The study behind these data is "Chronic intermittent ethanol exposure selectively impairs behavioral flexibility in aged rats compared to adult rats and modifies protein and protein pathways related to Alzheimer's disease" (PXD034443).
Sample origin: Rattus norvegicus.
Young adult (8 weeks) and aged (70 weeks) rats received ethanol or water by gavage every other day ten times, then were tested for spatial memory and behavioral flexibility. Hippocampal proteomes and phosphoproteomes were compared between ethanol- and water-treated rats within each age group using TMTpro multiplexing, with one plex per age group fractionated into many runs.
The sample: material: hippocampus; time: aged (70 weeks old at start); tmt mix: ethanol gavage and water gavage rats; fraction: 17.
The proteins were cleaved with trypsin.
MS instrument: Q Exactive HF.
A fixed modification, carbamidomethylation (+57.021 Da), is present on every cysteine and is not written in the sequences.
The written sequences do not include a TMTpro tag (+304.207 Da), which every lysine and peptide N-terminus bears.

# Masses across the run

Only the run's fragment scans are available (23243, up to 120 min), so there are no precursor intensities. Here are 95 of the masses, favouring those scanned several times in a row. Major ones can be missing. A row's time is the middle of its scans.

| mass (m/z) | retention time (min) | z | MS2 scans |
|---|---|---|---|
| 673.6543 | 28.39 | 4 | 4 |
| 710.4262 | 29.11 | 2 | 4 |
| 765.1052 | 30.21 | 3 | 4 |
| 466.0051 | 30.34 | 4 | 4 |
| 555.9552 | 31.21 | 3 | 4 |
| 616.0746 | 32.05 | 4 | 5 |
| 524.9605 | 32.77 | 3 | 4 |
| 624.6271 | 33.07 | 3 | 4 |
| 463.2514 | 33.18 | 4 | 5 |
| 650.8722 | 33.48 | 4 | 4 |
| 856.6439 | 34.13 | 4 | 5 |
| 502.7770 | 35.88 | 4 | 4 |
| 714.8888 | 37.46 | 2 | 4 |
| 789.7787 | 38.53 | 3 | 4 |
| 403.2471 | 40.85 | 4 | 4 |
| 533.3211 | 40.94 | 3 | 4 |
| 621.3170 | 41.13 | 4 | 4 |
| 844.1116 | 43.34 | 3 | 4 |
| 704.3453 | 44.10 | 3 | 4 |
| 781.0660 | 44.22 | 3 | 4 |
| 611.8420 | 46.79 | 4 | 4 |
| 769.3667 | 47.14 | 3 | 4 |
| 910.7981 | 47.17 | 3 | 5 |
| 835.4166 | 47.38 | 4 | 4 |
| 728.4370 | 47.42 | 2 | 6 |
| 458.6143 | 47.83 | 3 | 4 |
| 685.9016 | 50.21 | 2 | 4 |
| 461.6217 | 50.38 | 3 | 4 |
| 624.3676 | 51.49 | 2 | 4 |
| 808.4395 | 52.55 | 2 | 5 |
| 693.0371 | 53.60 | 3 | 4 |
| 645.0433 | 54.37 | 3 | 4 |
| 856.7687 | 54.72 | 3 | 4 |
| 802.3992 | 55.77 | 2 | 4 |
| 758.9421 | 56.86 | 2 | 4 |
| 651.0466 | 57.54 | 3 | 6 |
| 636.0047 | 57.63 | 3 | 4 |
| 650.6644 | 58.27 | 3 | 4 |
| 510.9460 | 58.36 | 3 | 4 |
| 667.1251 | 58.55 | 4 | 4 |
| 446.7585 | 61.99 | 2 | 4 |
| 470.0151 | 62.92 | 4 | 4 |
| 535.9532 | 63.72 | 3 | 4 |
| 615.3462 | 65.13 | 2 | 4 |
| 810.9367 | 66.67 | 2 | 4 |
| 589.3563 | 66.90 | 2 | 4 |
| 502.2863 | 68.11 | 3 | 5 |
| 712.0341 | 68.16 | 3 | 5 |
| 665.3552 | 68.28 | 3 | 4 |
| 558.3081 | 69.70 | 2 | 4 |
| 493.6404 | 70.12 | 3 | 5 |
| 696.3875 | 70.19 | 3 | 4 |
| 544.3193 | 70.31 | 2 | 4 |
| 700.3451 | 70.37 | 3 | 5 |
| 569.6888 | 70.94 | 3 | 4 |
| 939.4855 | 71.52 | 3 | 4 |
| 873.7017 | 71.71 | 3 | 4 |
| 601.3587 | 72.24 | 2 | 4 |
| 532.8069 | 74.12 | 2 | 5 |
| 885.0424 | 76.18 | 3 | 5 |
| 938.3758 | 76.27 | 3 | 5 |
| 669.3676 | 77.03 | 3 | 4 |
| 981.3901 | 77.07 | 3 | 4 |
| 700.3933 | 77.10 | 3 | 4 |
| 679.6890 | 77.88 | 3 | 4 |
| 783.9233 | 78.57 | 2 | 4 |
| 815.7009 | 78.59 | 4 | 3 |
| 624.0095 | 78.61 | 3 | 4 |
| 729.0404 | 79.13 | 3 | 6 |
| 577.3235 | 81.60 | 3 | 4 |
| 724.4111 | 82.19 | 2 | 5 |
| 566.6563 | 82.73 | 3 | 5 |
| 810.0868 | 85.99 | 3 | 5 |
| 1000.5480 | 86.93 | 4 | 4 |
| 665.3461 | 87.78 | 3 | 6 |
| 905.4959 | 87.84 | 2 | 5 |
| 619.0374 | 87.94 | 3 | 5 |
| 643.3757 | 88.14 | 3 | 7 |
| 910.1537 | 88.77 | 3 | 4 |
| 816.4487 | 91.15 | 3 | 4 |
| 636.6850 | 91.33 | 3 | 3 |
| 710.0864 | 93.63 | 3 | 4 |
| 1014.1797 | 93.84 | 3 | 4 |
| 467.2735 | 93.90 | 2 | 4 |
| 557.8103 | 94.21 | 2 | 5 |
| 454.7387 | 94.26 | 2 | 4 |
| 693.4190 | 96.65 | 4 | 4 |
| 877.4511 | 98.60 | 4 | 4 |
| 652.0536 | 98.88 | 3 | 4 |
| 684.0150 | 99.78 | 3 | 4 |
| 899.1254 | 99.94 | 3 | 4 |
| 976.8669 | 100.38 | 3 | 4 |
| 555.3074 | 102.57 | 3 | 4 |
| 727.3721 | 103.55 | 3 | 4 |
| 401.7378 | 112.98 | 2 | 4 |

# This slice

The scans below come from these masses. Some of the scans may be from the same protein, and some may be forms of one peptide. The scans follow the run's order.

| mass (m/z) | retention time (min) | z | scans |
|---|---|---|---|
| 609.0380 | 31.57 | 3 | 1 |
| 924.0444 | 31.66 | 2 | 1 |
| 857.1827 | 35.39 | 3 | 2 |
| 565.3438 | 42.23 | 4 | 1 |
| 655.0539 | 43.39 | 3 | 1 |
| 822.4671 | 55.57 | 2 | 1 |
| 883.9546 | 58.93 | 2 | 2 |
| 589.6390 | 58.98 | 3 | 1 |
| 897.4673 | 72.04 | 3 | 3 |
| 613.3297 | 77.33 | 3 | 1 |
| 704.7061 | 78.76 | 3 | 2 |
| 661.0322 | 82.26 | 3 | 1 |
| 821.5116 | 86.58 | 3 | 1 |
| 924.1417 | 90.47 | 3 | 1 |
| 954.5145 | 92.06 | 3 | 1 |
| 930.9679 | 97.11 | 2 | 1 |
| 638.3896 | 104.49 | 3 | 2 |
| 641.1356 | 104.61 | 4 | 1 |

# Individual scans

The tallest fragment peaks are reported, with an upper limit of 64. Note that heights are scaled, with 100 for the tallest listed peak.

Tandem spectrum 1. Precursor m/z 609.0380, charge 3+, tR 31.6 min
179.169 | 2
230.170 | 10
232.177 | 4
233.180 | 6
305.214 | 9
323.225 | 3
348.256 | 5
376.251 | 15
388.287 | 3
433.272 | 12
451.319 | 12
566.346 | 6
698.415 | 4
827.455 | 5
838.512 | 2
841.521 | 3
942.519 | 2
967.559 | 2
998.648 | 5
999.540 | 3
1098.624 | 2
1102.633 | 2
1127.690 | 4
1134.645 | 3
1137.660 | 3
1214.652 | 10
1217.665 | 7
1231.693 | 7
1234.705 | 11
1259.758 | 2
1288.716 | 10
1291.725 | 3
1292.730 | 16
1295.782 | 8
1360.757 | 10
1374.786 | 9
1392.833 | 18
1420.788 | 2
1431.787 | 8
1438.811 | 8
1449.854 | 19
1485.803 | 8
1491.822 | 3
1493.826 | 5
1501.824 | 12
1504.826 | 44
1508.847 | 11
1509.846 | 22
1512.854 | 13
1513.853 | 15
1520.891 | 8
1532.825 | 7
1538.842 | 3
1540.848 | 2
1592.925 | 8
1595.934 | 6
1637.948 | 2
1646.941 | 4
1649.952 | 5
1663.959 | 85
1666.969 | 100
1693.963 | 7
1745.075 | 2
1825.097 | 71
Call: AGPPAEKDK, probability 99%
Protein: Microtubule-associated protein 1A (Map1a, P34926)
Identified fragments: {"parent": 1825.10, "y(8)": 1449.85, "y(7)": 1392.83, "b(1)": 376.25, "b(2)": 433.27, "y(1)": 451.32, "b(8)": 1374.79, "tag ion": 305.21, "y(6)": 1295.78, "y(2)": 566.35, "b(6)": 827.46, "y(3)": 998.65, "a(1)": 348.26, "b(5)": 698.42, "y(4)": 1127.69, "b(7)": 1259.76}

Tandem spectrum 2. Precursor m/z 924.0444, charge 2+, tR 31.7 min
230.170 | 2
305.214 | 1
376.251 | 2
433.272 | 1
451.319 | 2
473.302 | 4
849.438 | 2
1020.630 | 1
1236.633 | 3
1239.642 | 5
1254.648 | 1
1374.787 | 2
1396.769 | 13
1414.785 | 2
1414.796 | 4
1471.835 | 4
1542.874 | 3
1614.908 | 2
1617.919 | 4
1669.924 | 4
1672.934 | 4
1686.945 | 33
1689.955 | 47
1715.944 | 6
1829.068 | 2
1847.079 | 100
Call: AGPPAEKDK plus a sodium ion in place of a proton (+21.982 Da), site not determined, probability 40%
Protein: Microtubule-associated protein 1A (Map1a, P34926), if the peptide is right
Identified fragments: {"parent": 1847.08, "b(8)": 1396.77, "y(8)": 1471.84, "y(1)": 451.32, "b(1)": 376.25, "b(6)": 849.44, "b(2)": 433.27, "tag ion": 305.21}

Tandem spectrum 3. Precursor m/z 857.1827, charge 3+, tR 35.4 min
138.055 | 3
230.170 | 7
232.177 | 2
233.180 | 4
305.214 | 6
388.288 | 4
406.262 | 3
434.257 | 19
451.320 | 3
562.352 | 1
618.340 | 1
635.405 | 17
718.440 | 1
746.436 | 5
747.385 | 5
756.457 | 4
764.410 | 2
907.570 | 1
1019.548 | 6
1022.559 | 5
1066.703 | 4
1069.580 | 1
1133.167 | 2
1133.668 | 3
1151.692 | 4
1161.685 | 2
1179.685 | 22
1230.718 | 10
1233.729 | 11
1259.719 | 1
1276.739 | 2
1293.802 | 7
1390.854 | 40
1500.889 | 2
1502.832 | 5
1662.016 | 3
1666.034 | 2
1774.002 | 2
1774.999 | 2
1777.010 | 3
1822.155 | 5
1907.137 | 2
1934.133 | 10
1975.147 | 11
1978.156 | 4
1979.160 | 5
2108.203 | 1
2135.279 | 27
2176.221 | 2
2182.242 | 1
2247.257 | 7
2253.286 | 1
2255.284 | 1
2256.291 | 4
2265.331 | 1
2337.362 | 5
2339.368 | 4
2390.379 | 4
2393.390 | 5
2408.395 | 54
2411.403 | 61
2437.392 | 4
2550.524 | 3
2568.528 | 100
Call: EPSEKPPEKPSK, probability 99%
Protein: Microtubule-associated protein 1A (Map1a, P34926)
Identified fragments: {"y(7)": 1390.85, "b(5)": 1179.69, "b(1)": 434.26, "y(3)": 635.41, "y(6)": 1293.80, "tag ion": 305.21, "internal-PSEK": 746.44, "b(4)": 747.39, "b(8)": 1502.83, "a(5)": 1151.69, "internal-EKPP": 756.46, "y(1)": 451.32, "a(1)": 406.26, "b(6)": 1276.74, "b(5)-H2O": 1161.69, "b(3)": 618.34, "b(6)-NH3": 1259.72}

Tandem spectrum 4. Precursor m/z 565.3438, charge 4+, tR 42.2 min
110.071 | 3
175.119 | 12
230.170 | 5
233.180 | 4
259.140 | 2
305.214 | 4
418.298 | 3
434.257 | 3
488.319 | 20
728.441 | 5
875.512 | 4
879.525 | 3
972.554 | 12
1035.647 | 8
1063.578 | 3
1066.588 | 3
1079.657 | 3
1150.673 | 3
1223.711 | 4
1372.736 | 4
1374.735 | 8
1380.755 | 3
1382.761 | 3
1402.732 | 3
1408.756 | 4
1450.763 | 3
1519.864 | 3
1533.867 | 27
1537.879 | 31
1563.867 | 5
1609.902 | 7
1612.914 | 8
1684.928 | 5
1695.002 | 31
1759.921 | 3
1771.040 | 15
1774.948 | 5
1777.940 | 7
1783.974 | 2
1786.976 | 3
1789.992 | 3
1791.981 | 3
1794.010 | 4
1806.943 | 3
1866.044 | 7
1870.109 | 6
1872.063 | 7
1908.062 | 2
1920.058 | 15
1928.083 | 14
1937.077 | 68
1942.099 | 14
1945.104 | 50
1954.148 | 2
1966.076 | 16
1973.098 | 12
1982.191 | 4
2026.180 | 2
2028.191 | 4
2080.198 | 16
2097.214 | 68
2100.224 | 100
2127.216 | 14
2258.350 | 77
Call: LKEEDKDVITR, probability 90%
Protein: LisH domain-containing protein ARMC9 (Armc9, A1A5P5)
Identified fragments: {"parent": 2258.35, "y(4)": 488.32, "b(7)": 1771.04, "y(1)": 175.12, "y(6)": 1035.65, "b(8)": 1870.11, "b(5)": 1223.71, "y(9)": 1408.76, "tag ion": 305.21, "y(7)": 1150.67, "b(1)": 418.30, "y(2)-NH3": 259.14}

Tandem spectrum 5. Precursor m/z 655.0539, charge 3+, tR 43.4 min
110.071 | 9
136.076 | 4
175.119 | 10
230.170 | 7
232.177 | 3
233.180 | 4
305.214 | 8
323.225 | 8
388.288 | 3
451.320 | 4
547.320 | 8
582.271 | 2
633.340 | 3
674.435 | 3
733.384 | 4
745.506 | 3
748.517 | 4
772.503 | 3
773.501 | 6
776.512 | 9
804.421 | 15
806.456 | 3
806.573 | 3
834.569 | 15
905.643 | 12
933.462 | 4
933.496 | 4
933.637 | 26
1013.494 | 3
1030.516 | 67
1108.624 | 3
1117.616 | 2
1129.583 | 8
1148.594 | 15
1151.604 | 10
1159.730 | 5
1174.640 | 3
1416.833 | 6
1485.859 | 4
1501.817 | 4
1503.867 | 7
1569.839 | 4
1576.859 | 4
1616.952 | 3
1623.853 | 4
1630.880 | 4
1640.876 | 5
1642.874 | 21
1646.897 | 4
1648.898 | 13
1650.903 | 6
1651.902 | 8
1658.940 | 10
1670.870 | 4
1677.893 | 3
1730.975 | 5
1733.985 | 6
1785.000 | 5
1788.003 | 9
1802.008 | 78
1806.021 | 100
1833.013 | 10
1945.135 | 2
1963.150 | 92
Call: PKVPEAGESLATR, probability 99%
Protein: Microtubule-associated protein 1A (Map1a, P34926)
Identified fragments: {"parent": 1963.15, "y(10)": 1030.52, "b(3)": 933.64, "b(2)": 834.57, "y(8)": 804.42, "a(3)": 905.64, "y(1)": 175.12, "tag ion": 305.21, "y(11)": 1129.58, "y(5)": 547.32, "b(9)": 1503.87, "b(8)": 1416.83, "b(5)": 1159.73, "y(7)": 733.38, "y(9)": 933.46, "b(9)-H2O": 1485.86, "y(10)-NH3": 1013.49, "b(10)": 1616.95, "a(2)": 806.57}

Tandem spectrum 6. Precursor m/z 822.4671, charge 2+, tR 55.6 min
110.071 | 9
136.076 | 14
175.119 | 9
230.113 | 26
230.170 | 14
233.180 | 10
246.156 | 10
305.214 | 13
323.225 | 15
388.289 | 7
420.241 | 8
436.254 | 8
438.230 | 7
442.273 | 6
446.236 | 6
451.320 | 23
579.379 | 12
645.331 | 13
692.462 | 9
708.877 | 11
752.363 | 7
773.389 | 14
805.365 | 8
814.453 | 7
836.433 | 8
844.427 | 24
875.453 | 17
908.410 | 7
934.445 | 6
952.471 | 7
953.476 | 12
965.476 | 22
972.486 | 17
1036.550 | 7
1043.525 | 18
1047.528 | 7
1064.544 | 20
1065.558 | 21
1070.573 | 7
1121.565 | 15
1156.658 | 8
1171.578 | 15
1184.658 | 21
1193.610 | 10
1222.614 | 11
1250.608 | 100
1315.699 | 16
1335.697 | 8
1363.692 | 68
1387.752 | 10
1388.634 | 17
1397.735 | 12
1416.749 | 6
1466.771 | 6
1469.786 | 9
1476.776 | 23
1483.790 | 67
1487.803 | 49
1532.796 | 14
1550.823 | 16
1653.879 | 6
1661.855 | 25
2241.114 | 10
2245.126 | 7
Call: DSNSLMIQK, probability 60%
Protein: LisH domain-containing protein ARMC9 (Armc9, A1A5P5), if the peptide is right
Identified fragments: {"y(1)": 451.32, "b(7)": 1065.56, "tag ion": 305.21, "y(2)": 579.38, "b(8)": 1193.61, "y(3)": 692.46, "b(1)": 420.24, "b(6)": 952.47}
Looks chimeric with: HHQEEVGELLGQIQGCGAAQAQAQAEAR/4 at m/z 823.41, with y(1) 175.12, y(2) 246.16, y(4) 446.24, y(6) 645.33, y(7) 773.39, b(4) 836.43, y(8) 844.43, b(5) 965.48, y(9) 972.49, y(10) 1043.53, b(6) 1064.54, b(7) 1121.57, y(12) 1171.58, b(8) 1250.61, b(9) 1363.69, y(14) 1388.63, b(10) 1476.78, b(12) 1661.86

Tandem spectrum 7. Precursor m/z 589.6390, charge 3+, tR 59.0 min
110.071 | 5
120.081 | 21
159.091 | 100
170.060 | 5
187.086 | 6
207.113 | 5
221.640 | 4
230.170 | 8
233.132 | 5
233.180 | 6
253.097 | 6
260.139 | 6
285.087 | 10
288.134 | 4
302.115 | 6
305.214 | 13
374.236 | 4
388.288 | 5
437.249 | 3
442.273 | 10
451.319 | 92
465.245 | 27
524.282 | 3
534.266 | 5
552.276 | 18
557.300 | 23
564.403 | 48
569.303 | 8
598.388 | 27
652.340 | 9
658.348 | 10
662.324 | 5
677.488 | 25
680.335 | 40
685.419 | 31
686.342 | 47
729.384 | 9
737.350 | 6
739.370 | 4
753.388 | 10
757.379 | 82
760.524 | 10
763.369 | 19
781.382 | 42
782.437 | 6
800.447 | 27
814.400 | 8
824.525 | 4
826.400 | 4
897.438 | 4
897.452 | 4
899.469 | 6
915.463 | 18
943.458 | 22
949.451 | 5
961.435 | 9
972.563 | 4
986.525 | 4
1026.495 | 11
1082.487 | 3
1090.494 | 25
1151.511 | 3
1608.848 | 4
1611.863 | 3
Call: CSQTWDSFK, probability 99%
Protein: Contactin associated protein 2 (Cntnap2, A0A8I6GH02)
Identified fragments: {"imm. W": 159.09, "y(1)": 451.32, "b(4)": 781.38, "b(3)": 680.34, "y(3)": 685.42, "b(1)": 465.25, "y(2)": 598.39, "y(4)": 800.45, "imm. F": 120.08, "b(4)-H2O": 763.37, "b(2)": 552.28, "tag ion": 305.21, "a(4)": 753.39, "a(3)": 652.34, "internal-TW-CO": 260.14, "y(4)-H2O": 782.44, "internal-WD": 302.12, "b(2)-H2O": 534.27, "b(5)-H2O": 949.45, "b(3)-H2O": 662.32, "internal-TW": 288.13, "y(5)": 986.53, "b(7)-H2O": 1151.51, "a(1)": 437.25, "a(2)": 524.28, "b(6)": 1082.49}

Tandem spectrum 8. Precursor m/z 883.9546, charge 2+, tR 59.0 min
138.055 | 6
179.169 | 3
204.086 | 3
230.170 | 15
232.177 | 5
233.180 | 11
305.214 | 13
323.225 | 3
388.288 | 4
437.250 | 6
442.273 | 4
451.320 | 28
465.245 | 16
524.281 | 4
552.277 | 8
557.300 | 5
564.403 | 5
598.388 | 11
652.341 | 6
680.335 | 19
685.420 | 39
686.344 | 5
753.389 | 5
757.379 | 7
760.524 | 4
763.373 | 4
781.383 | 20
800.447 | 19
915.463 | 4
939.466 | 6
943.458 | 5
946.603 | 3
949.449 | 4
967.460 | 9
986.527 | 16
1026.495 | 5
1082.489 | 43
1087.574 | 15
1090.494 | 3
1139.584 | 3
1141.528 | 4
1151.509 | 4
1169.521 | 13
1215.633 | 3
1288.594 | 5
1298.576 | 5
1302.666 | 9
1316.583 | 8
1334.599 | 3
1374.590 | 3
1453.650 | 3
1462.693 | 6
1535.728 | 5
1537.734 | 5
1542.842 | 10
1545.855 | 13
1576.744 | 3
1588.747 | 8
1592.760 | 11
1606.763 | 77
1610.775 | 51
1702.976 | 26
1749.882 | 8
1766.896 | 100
Same neutral mass as scan 7, at another charge and at about the same time. Shared peaks include scan 7's b(3), b(4), b(6), y(1), y(2), y(3), y(4) and y(5).
Call: CSQTWDSFK, probability 99%
Protein: Contactin associated protein 2 (Cntnap2, A0A8I6GH02)
Identified fragments: {"parent": 1766.90, "b(6)": 1082.49, "y(3)": 685.42, "y(1)": 451.32, "b(4)": 781.38, "y(4)": 800.45, "b(3)": 680.34, "y(5)": 986.53, "b(1)": 465.25, "y(6)": 1087.57, "tag ion": 305.21, "b(7)": 1169.52, "y(2)": 598.39, "b(5)": 967.46, "y(8)": 1302.67, "b(2)": 552.28, "b(8)": 1316.58, "a(5)": 939.47, "a(3)": 652.34, "a(1)": 437.25, "a(4)": 753.39, "b(8)-H2O": 1298.58, "a(8)": 1288.59, "a(7)": 1141.53, "a(2)": 524.28, "b(7)-H2O": 1151.51, "b(4)-H2O": 763.37, "b(5)-H2O": 949.45, "y(7)": 1215.63}

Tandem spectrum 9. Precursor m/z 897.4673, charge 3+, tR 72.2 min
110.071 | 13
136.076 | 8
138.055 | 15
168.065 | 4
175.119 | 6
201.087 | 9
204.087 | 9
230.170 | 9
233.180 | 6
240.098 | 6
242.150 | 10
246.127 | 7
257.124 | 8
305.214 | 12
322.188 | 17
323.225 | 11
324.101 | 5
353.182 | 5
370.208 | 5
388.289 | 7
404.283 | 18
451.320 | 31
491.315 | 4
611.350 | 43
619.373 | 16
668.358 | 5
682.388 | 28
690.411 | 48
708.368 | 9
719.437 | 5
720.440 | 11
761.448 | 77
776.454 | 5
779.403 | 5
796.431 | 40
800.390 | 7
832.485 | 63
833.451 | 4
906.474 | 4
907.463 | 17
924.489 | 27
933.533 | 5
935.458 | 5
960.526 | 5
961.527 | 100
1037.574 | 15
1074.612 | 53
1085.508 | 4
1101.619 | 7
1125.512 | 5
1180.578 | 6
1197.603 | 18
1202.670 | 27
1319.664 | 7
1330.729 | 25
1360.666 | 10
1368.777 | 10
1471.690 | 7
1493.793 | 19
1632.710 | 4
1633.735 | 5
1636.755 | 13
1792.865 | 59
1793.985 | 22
Call: VSQAAAELQQYCIQNACK, probability 99%
Protein: Guanine nucleotide binding protein gamma 10 subunit (O35358)
Identified fragments: {"b(7)": 961.53, "b(5)": 761.45, "b(6)": 832.49, "b(8)": 1074.61, "b(4)": 690.41, "y(2)": 611.35, "y(4)": 796.43, "y(1)": 451.32, "y(3)": 682.39, "y(5)": 924.49, "b(9)": 1202.67, "b(10)": 1330.73, "b(11)": 1493.79, "b(1)": 404.28, "y(7)": 1197.60, "y(5)-NH3": 907.46, "b(3)": 619.37, "y(6)": 1037.57, "tag ion": 305.21, "y(8)": 1360.67, "internal-LQ": 242.15, "internal-AE": 201.09, "imm. Y": 136.08, "internal-QQ": 257.12, "y(9)-NH3": 1471.69, "y(10)-NH3^2+": 800.39, "y(7)-NH3": 1180.58, "a(7)": 933.53, "internal-YC": 324.10, "internal-LQQ": 370.21, "y(4)-NH3": 779.40, "b(2)": 491.32}

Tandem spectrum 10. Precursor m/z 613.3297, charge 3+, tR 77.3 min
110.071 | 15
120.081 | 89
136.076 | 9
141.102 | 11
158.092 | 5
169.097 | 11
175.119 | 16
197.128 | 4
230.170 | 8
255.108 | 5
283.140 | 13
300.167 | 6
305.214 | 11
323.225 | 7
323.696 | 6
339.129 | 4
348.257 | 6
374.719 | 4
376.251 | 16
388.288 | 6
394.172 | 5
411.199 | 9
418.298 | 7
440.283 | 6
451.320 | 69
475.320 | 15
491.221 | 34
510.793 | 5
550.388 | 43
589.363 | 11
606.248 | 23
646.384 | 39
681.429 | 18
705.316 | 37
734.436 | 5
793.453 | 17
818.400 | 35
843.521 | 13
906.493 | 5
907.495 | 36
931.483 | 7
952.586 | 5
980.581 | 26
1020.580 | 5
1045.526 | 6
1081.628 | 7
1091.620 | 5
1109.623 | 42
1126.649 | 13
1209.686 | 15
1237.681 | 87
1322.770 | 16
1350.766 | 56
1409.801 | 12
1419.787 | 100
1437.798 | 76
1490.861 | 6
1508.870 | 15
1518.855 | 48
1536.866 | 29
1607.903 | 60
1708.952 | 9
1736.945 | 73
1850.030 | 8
Call: AVNGFNILVDGGSDR, probability 99%
Protein: Microtubule-associated protein 1A (Map1a, P34926)
Identified fragments: {"imm. F": 120.08, "b(4)": 646.38, "y(7)": 705.32, "b(6)": 907.50, "y(8)": 818.40, "y(5)": 491.22, "y(6)": 606.25, "b(5)": 793.45, "b(1)": 376.25, "y(1)": 175.12, "b(2)": 475.32, "tag ion": 305.21, "b(3)": 589.36, "y(9)": 931.48, "a(1)": 348.26, "y(10)": 1045.53, "y(1)-NH3": 158.09, "b(7)": 1020.58}

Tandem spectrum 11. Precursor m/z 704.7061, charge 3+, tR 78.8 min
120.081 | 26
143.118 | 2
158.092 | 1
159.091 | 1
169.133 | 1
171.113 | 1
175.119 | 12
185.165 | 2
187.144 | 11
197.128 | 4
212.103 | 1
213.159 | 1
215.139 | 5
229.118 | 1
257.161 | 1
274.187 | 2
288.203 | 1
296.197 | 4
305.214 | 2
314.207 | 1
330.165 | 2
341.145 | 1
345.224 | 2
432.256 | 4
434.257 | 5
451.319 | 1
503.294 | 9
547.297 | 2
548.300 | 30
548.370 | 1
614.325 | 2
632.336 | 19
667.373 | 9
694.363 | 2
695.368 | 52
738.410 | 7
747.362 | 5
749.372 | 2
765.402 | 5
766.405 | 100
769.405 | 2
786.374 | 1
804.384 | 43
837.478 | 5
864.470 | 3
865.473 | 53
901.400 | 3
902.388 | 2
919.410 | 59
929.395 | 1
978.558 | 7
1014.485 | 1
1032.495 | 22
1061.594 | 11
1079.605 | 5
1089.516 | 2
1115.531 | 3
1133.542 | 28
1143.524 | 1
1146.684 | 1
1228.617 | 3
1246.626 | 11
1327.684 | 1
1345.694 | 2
Call: ENFAVLTIDGDEASAVR via the M+1 peak, probability 99%
Protein: Contactin associated protein 2 (Cntnap2, A0A8I6GH02)
Identified fragments: {"b(4)": 766.41, "y(9)": 919.41, "b(5)": 865.47, "b(3)": 695.37, "y(8)": 804.38, "b(2)": 548.30, "y(11)": 1133.54, "imm. F": 120.08, "y(10)": 1032.50, "y(6)": 632.34, "y(1)": 175.12, "internal-LT-CO": 187.14, "b(7)-H2O": 1061.59, "y(12)": 1246.63, "y(5)": 503.29, "a(3)": 667.37, "b(6)": 978.56, "a(4)": 738.41, "y(7)": 747.36, "internal-LT": 215.14, "a(5)": 837.48, "b(1)": 434.26, "b(7)": 1079.61, "y(4)": 432.26, "internal-VLT-H2O": 296.20, "internal-LT-H2O": 197.13, "y(12)-H2O": 1228.62, "y(11)-H2O": 1115.53, "y(9)-H2O": 901.40, "y(13)": 1345.69, "y(6)-H2O": 614.33, "y(3)": 345.22, "internal-VL-CO": 185.17, "y(2)": 274.19, "internal-TID": 330.17, "y(9)-NH3": 902.39, "b(4)-NH3": 749.37, "internal-AV-CO": 143.12, "tag ion": 305.21, "y(8)-H2O": 786.37, "internal-VL": 213.16, "y(2)-NH3": 257.16, "y(13)-H2O": 1327.68, "internal-ID": 229.12, "y(1)-NH3": 158.09, "y(10)-H2O": 1014.49, "internal-VLT": 314.21, "internal-AV": 171.11}

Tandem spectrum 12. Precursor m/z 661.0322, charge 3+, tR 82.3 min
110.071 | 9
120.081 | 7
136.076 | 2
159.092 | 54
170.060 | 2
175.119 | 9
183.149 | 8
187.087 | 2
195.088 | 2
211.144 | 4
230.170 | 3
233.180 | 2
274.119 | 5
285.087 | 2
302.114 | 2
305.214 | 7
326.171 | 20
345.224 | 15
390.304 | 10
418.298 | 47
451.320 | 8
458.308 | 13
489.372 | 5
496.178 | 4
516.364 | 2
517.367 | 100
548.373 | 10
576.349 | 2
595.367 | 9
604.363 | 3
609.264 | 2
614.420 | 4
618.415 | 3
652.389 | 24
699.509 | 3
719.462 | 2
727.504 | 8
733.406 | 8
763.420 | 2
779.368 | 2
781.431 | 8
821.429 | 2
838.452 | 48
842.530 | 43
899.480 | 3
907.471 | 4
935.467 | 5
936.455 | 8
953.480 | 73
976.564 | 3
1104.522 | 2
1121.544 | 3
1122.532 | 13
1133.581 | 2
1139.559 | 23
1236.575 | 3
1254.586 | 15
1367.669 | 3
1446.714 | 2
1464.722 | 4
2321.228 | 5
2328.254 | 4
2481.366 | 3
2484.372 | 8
Call: IVPLDWN[Deamidated]GEGHIGLR, probability 99%
Protein: Contactin associated protein 2 (Cntnap2, A0A8I6GH02)
Identified fragments: {"b(2)": 517.37, "y(9)": 953.48, "imm. W": 159.09, "y(8)": 838.45, "b(1)": 418.30, "b(5)": 842.53, "y(6)": 652.39, "y(10)": 1139.56, "internal-PLD": 326.17, "y(11)": 1254.59, "y(3)": 345.22, "y(10)-NH3": 1122.53, "y(4)": 458.31, "a(1)": 390.30, "y(1)": 175.12, "imm. H": 110.07, "y(5)": 595.37, "y(9)-NH3": 936.46, "b(4)": 727.50, "internal-PL-CO": 183.15, "y(7)": 781.43, "tag ion": 305.21, "y(9)-H2O": 935.47, "internal-DW-CO": 274.12, "a(2)": 489.37, "y(13)": 1464.72, "internal-PL": 211.14, "b(3)": 614.42, "y(12)": 1367.67, "y(11)-H2O": 1236.58, "a(4)": 699.51, "y(10)-H2O": 1121.54, "y(8)-NH3": 821.43, "internal-GH": 195.09, "y(13)-H2O": 1446.71, "y(7)-H2O": 763.42, "internal-DW": 302.11}

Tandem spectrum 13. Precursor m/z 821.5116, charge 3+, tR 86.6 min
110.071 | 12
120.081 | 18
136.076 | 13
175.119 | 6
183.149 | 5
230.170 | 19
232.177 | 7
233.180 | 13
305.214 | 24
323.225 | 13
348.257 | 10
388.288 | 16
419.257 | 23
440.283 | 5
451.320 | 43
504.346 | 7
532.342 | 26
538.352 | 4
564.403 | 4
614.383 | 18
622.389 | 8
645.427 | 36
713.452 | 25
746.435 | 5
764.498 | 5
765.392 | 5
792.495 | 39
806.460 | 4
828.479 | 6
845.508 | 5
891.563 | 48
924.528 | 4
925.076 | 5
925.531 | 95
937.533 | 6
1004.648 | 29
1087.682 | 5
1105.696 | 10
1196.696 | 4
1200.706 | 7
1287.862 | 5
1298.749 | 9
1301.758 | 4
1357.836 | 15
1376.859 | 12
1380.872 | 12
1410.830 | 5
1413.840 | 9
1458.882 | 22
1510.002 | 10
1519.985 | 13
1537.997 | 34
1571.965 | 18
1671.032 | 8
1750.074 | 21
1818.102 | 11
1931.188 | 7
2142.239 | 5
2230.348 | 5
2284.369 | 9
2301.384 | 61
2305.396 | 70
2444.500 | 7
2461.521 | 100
Call: NILFVITKPDVYK, probability 99%
Protein: Nascent polypeptide associated complex subunit alpha (Naca, M0R9L0)
Identified fragments: {"y(5)": 925.53, "b(5)": 891.56, "y(1)": 451.32, "b(4)": 792.50, "b(3)": 645.43, "b(8)": 1538.00, "b(6)": 1004.65, "b(2)": 532.34, "y(3)": 713.45, "tag ion": 305.21, "b(1)": 419.26, "y(7)": 1458.88, "b(10)": 1750.07, "imm. F": 120.08, "y(2)": 614.38, "y(8)": 1571.97, "y(6)": 1357.84, "imm. Y": 136.08, "b(8)-H2O": 1519.99, "y(10)": 1818.10, "b(7)": 1105.70, "a(8)": 1510.00, "y(9)": 1671.03, "a(2)": 504.35, "y(11)": 1931.19, "y(4)": 828.48, "b(7)-H2O": 1087.68, "a(4)": 764.50, "internal-TKPD": 746.44, "b(11)^2+": 925.08}

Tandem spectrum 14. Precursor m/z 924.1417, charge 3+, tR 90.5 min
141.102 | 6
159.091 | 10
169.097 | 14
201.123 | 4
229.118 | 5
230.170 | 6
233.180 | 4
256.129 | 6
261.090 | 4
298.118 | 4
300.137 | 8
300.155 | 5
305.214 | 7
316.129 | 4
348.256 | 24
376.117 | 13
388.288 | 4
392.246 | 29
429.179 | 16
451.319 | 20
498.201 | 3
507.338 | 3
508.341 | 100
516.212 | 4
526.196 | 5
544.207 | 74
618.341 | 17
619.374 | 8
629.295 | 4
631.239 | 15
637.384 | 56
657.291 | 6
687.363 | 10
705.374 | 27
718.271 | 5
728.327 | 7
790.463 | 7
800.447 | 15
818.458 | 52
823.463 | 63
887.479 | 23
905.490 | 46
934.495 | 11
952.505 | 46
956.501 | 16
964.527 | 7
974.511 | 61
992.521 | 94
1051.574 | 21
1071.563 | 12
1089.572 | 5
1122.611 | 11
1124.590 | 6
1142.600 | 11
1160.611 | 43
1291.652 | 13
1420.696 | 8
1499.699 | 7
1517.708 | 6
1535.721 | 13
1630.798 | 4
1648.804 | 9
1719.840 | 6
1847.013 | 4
Call: SPESLSSPAMEDLAVEWEGK, probability 99%
Protein: Microtubule-associated protein 1A (Map1a, P34926)
Identified fragments: {"y(2)": 508.34, "b(7)": 992.52, "internal-PAMED": 544.21, "y(4)": 823.46, "b(7)-H2O": 974.51, "y(3)": 637.38, "b(5)": 818.46, "b(6)": 905.49, "y(5)": 952.51, "b(9)": 1160.61, "b(1)": 392.25, "b(4)": 705.37, "b(6)-H2O": 887.48, "y(6)": 1051.57, "y(1)": 451.32, "b(3)": 618.34, "internal-PAME": 429.18, "b(5)-H2O": 800.45, "internal-PA": 169.10, "b(12)": 1535.72, "internal-MED": 376.12, "b(10)": 1291.65, "b(8)-H2O": 1071.56, "y(7)": 1122.61, "y(5)-H2O": 934.50, "b(9)-H2O": 1142.60, "b(4)-H2O": 687.36, "imm. W": 159.09, "b(13)": 1648.80, "b(11)": 1420.70, "internal-PAM": 300.14, "y(3)-H2O": 619.37, "a(5)": 790.46, "a(7)": 964.53, "tag ion": 305.21, "internal-PAMEDL": 657.29, "b(14)": 1719.84, "b(12)-H2O": 1517.71, "internal-SPA": 256.13, "internal-PA-CO": 141.10, "internal-DLA": 300.16, "internal-DL": 229.12, "b(8)": 1089.57, "internal-EW-H2O": 298.12, "internal-ME": 261.09, "internal-EW": 316.13, "internal-SL": 201.12, "b(13)-H2O": 1630.80}

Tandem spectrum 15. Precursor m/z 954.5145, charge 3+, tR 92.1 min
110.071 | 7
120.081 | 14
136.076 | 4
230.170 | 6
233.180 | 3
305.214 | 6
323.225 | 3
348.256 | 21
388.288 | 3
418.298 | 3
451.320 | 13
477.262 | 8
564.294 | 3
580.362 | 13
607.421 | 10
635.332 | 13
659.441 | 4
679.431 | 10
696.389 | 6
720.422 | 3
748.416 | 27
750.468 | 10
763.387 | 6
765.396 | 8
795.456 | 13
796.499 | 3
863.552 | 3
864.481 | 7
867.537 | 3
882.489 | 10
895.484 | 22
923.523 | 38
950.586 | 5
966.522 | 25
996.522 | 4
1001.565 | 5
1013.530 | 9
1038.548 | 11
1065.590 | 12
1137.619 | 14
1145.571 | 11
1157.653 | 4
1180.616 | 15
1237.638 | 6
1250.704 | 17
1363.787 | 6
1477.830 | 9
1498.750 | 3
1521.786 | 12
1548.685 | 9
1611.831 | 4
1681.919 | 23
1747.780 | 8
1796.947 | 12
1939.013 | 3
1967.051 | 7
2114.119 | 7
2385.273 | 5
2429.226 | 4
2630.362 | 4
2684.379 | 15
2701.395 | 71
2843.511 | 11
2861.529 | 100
Call: GDSALFAVN[Deamidated]GFNILVDGGSDRK, probability 99%
Protein: Microtubule-associated protein 1A (Map1a, P34926)
Identified fragments: {"parent": 2861.53, "y(6)": 923.52, "b(5)": 748.42, "b(7)": 966.52, "y(13)": 1681.92, "b(6)": 895.48, "y(9)": 1250.70, "b(9)": 1180.62, "imm. F": 120.08, "y(8)": 1137.62, "y(1)": 451.32, "b(4)": 635.33, "y(14)": 1796.95, "b(8)": 1065.59, "y(7)": 1038.55, "y(2)": 607.42, "y(11)": 1477.83, "b(2)": 477.26, "y(16)": 1967.05, "y(17)": 2114.12, "b(10)": 1237.64, "y(10)": 1363.79, "tag ion": 305.21, "y(20)": 2385.27, "b(13)": 1611.83, "b(3)": 564.29, "b(12)": 1498.75, "a(5)": 720.42, "b(16)": 1939.01}

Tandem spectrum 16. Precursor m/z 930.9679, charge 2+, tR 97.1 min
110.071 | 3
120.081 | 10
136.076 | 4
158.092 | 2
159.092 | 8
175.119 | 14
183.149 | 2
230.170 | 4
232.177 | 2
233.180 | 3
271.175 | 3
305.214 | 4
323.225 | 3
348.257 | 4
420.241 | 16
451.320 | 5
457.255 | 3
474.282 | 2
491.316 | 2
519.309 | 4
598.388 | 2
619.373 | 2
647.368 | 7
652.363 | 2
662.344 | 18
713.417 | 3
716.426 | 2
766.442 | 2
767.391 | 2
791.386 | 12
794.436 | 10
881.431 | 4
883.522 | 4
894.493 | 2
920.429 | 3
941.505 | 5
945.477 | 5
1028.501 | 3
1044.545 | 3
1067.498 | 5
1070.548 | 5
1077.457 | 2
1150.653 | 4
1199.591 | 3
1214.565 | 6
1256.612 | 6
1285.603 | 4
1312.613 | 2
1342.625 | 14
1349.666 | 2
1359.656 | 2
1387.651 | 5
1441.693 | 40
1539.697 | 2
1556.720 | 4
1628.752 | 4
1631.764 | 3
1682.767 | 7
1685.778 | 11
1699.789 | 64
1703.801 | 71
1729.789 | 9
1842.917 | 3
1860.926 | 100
Call: DVGAFFEEGMWLR, probability 99%
Protein: Contactin associated protein 2 (Cntnap2, A0A8I6GH02)
Identified fragments: {"parent": 1860.93, "y(12)": 1441.69, "y(5)": 662.34, "b(1)": 420.24, "y(11)": 1342.63, "y(1)": 175.12, "y(6)": 791.39, "imm. F": 120.08, "b(5)": 794.44, "imm. W": 159.09, "b(4)": 647.37, "y(9)": 1214.57, "b(9)": 1256.61, "b(10)": 1387.65, "b(7)": 1070.55, "b(6)": 941.51, "y(8)": 1067.50, "b(2)": 519.31, "y(10)": 1285.60, "tag ion": 305.21, "b(8)": 1199.59, "y(2)-NH3": 271.18, "y(7)": 920.43, "y(3)-NH3": 457.26, "a(5)": 766.44, "a(2)": 491.32, "a(10)": 1359.66, "y(1)-NH3": 158.09, "a(4)": 619.37, "y(3)": 474.28}

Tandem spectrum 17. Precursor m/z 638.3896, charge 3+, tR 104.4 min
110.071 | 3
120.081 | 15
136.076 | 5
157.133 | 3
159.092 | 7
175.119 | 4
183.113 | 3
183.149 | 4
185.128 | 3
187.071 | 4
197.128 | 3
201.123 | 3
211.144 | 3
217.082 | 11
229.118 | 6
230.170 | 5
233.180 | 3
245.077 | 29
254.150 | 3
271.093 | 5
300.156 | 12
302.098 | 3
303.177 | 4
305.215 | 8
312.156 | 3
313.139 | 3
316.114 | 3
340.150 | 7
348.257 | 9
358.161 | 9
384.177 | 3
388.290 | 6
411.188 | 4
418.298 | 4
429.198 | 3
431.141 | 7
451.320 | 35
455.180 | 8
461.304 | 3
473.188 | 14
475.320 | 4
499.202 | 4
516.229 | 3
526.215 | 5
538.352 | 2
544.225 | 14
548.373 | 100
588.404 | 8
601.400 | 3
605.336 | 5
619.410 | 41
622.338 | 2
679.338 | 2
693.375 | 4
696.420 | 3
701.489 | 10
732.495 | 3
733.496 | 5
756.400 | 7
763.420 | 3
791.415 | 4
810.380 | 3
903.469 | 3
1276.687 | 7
Call: LGIIPLVFPLGADQR, probability 85%
Protein: Schlafen family member 5 (Slfn5, A0A096MK60)
Identified fragments: {"imm. F": 120.08, "b(4)": 701.49, "tag ion": 305.22, "b(3)": 588.40, "y(7)": 756.40, "y(2)": 303.18, "y(1)": 175.12, "b(2)": 475.32, "b(1)": 418.30, "y(8)": 903.47}

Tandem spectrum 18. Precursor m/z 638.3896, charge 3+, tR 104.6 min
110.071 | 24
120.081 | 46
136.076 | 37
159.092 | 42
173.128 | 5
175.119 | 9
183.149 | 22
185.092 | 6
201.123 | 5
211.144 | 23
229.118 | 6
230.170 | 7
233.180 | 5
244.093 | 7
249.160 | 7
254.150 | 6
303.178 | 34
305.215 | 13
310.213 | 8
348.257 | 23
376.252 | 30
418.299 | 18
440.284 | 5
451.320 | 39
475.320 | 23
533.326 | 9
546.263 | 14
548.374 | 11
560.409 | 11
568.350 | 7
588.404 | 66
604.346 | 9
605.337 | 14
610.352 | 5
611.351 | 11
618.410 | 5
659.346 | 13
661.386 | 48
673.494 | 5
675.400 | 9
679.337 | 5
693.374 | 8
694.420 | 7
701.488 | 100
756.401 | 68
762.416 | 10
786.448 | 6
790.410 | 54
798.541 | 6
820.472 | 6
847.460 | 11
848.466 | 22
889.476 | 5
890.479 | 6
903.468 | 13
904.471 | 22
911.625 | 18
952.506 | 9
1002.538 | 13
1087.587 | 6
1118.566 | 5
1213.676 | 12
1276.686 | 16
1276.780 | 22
The same precursor as scan 17 and at about the same time. Recurring here: that scan's b(1), b(2), b(3), b(4), y(1), y(2), y(7) and y(8).
Call: LGIIPLVFPLGADQR, probability 99%
Protein: Schlafen family member 5 (Slfn5, A0A096MK60)
Identified fragments: {"b(4)": 701.49, "y(7)": 756.40, "b(3)": 588.40, "imm. F": 120.08, "y(2)": 303.18, "b(2)": 475.32, "b(1)": 418.30, "b(6)": 911.63, "y(5)": 546.26, "y(9)": 1002.54, "tag ion": 305.22, "y(8)": 903.47, "y(6)": 659.35, "a(3)": 560.41, "y(1)": 175.12, "internal-PLV": 310.21, "internal-GAD": 244.09, "b(5)": 798.54, "a(4)": 673.49}

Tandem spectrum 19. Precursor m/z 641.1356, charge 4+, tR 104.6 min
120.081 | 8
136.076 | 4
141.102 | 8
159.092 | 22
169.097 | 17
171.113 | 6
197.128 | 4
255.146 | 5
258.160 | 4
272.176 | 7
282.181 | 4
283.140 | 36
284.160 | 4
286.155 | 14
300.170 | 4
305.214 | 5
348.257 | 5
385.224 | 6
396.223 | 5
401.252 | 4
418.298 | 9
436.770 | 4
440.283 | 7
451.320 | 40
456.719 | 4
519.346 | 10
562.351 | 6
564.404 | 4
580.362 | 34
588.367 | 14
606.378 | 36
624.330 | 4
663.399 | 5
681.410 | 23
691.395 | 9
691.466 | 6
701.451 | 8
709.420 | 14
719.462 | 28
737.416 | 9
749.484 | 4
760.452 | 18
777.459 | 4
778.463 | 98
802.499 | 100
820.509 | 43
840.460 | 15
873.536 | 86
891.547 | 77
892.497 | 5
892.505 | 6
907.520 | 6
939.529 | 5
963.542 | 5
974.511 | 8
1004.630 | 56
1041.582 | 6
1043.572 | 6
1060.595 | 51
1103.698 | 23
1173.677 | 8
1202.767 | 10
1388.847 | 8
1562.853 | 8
Call: LTSITALVVWLPANPTEK, probability 99%
Protein: Microtubule-associated protein 1A (Map1a, P34926)
Identified fragments: {"b(5)-H2O": 802.50, "y(4)": 778.46, "b(6)-H2O": 873.54, "b(6)": 891.55, "b(7)": 1004.63, "y(7)": 1060.60, "b(5)": 820.51, "y(1)": 451.32, "b(3)": 606.38, "internal-PAN": 283.14, "y(2)": 580.36, "b(4)": 719.46, "b(8)": 1103.70, "y(3)": 681.41, "imm. W": 159.09, "y(4)-H2O": 760.45, "internal-PA": 169.10, "internal-VW": 286.16, "b(3)-H2O": 588.37, "b(9)": 1202.77, "b(2)": 519.35, "b(1)": 418.30, "b(4)-H2O": 701.45, "internal-PA-CO": 141.10, "y(8)": 1173.68, "b(10)": 1388.85, "internal-WL-CO": 272.18, "y(2)-H2O": 562.35, "internal-VVW": 385.22, "y(5)": 892.51, "a(4)": 691.47, "y(7)-NH3": 1043.57, "y(6)": 963.54, "y(3)-H2O": 663.40, "tag ion": 305.21, "internal-LPAN": 396.22, "internal-VW-CO": 258.16, "internal-WL": 300.17, "internal-LPA": 282.18}

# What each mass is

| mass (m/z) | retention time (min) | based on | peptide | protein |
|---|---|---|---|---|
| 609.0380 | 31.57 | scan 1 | AGPPAEKDK | Map1a |
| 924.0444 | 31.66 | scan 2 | AGPPAEKDK plus a sodium ion in place of a proton (+21.982 Da), site not determined (only a guess) | Map1a, if the peptide is right |
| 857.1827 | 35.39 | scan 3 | EPSEKPPEKPSK | Map1a |
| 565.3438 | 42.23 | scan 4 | LKEEDKDVITR | Armc9 |
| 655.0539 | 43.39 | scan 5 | PKVPEAGESLATR | Map1a |
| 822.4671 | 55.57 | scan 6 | DSNSLMIQK (uncertain) | Armc9, if the peptide is right |
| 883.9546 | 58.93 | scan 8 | CSQTWDSFK | Cntnap2 |
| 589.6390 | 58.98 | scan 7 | CSQTWDSFK | Cntnap2 |
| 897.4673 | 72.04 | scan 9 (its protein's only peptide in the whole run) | VSQAAAELQQYCIQNACK | Guanine nucleotide binding protein gamma 10 subunit (O35358) (rests on one peptide) |
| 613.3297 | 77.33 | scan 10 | AVNGFNILVDGGSDR | Map1a |
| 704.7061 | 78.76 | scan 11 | ENFAVLTIDGDEASAVR via the M+1 peak | Cntnap2 |
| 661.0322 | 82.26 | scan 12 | IVPLDWN[Deamidated]GEGHIGLR | Cntnap2 |
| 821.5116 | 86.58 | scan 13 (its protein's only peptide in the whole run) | NILFVITKPDVYK | Naca (rests on one peptide) |
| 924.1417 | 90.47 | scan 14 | SPESLSSPAMEDLAVEWEGK | Map1a |
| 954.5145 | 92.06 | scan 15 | GDSALFAVN[Deamidated]GFNILVDGGSDRK | Map1a |
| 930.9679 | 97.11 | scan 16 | DVGAFFEEGMWLR | Cntnap2 |
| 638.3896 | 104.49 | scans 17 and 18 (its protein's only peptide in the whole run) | LGIIPLVFPLGADQR | Slfn5 (rests on one peptide) |
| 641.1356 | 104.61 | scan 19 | LTSITALVVWLPANPTEK | Map1a |

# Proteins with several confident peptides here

- Scans 1, 3, 5, 10, 14, 15 and 19: 7 peptides of Microtubule-associated protein 1A (Map1a, P34926). These scans cover residues 48-69, 244-261, 365-376, 1301-1320, 1412-1420 and 1898-1910 of its 2774 residues. Scan 2 may belong here too.
- Scans 7, 8, 11, 12 and 16: 4 peptides of Contactin associated protein 2 (Cntnap2, A0A8I6GH02). These scans cover residues 161-175, 467-483, 569-577 and 1004-1016 of its 1332 residues.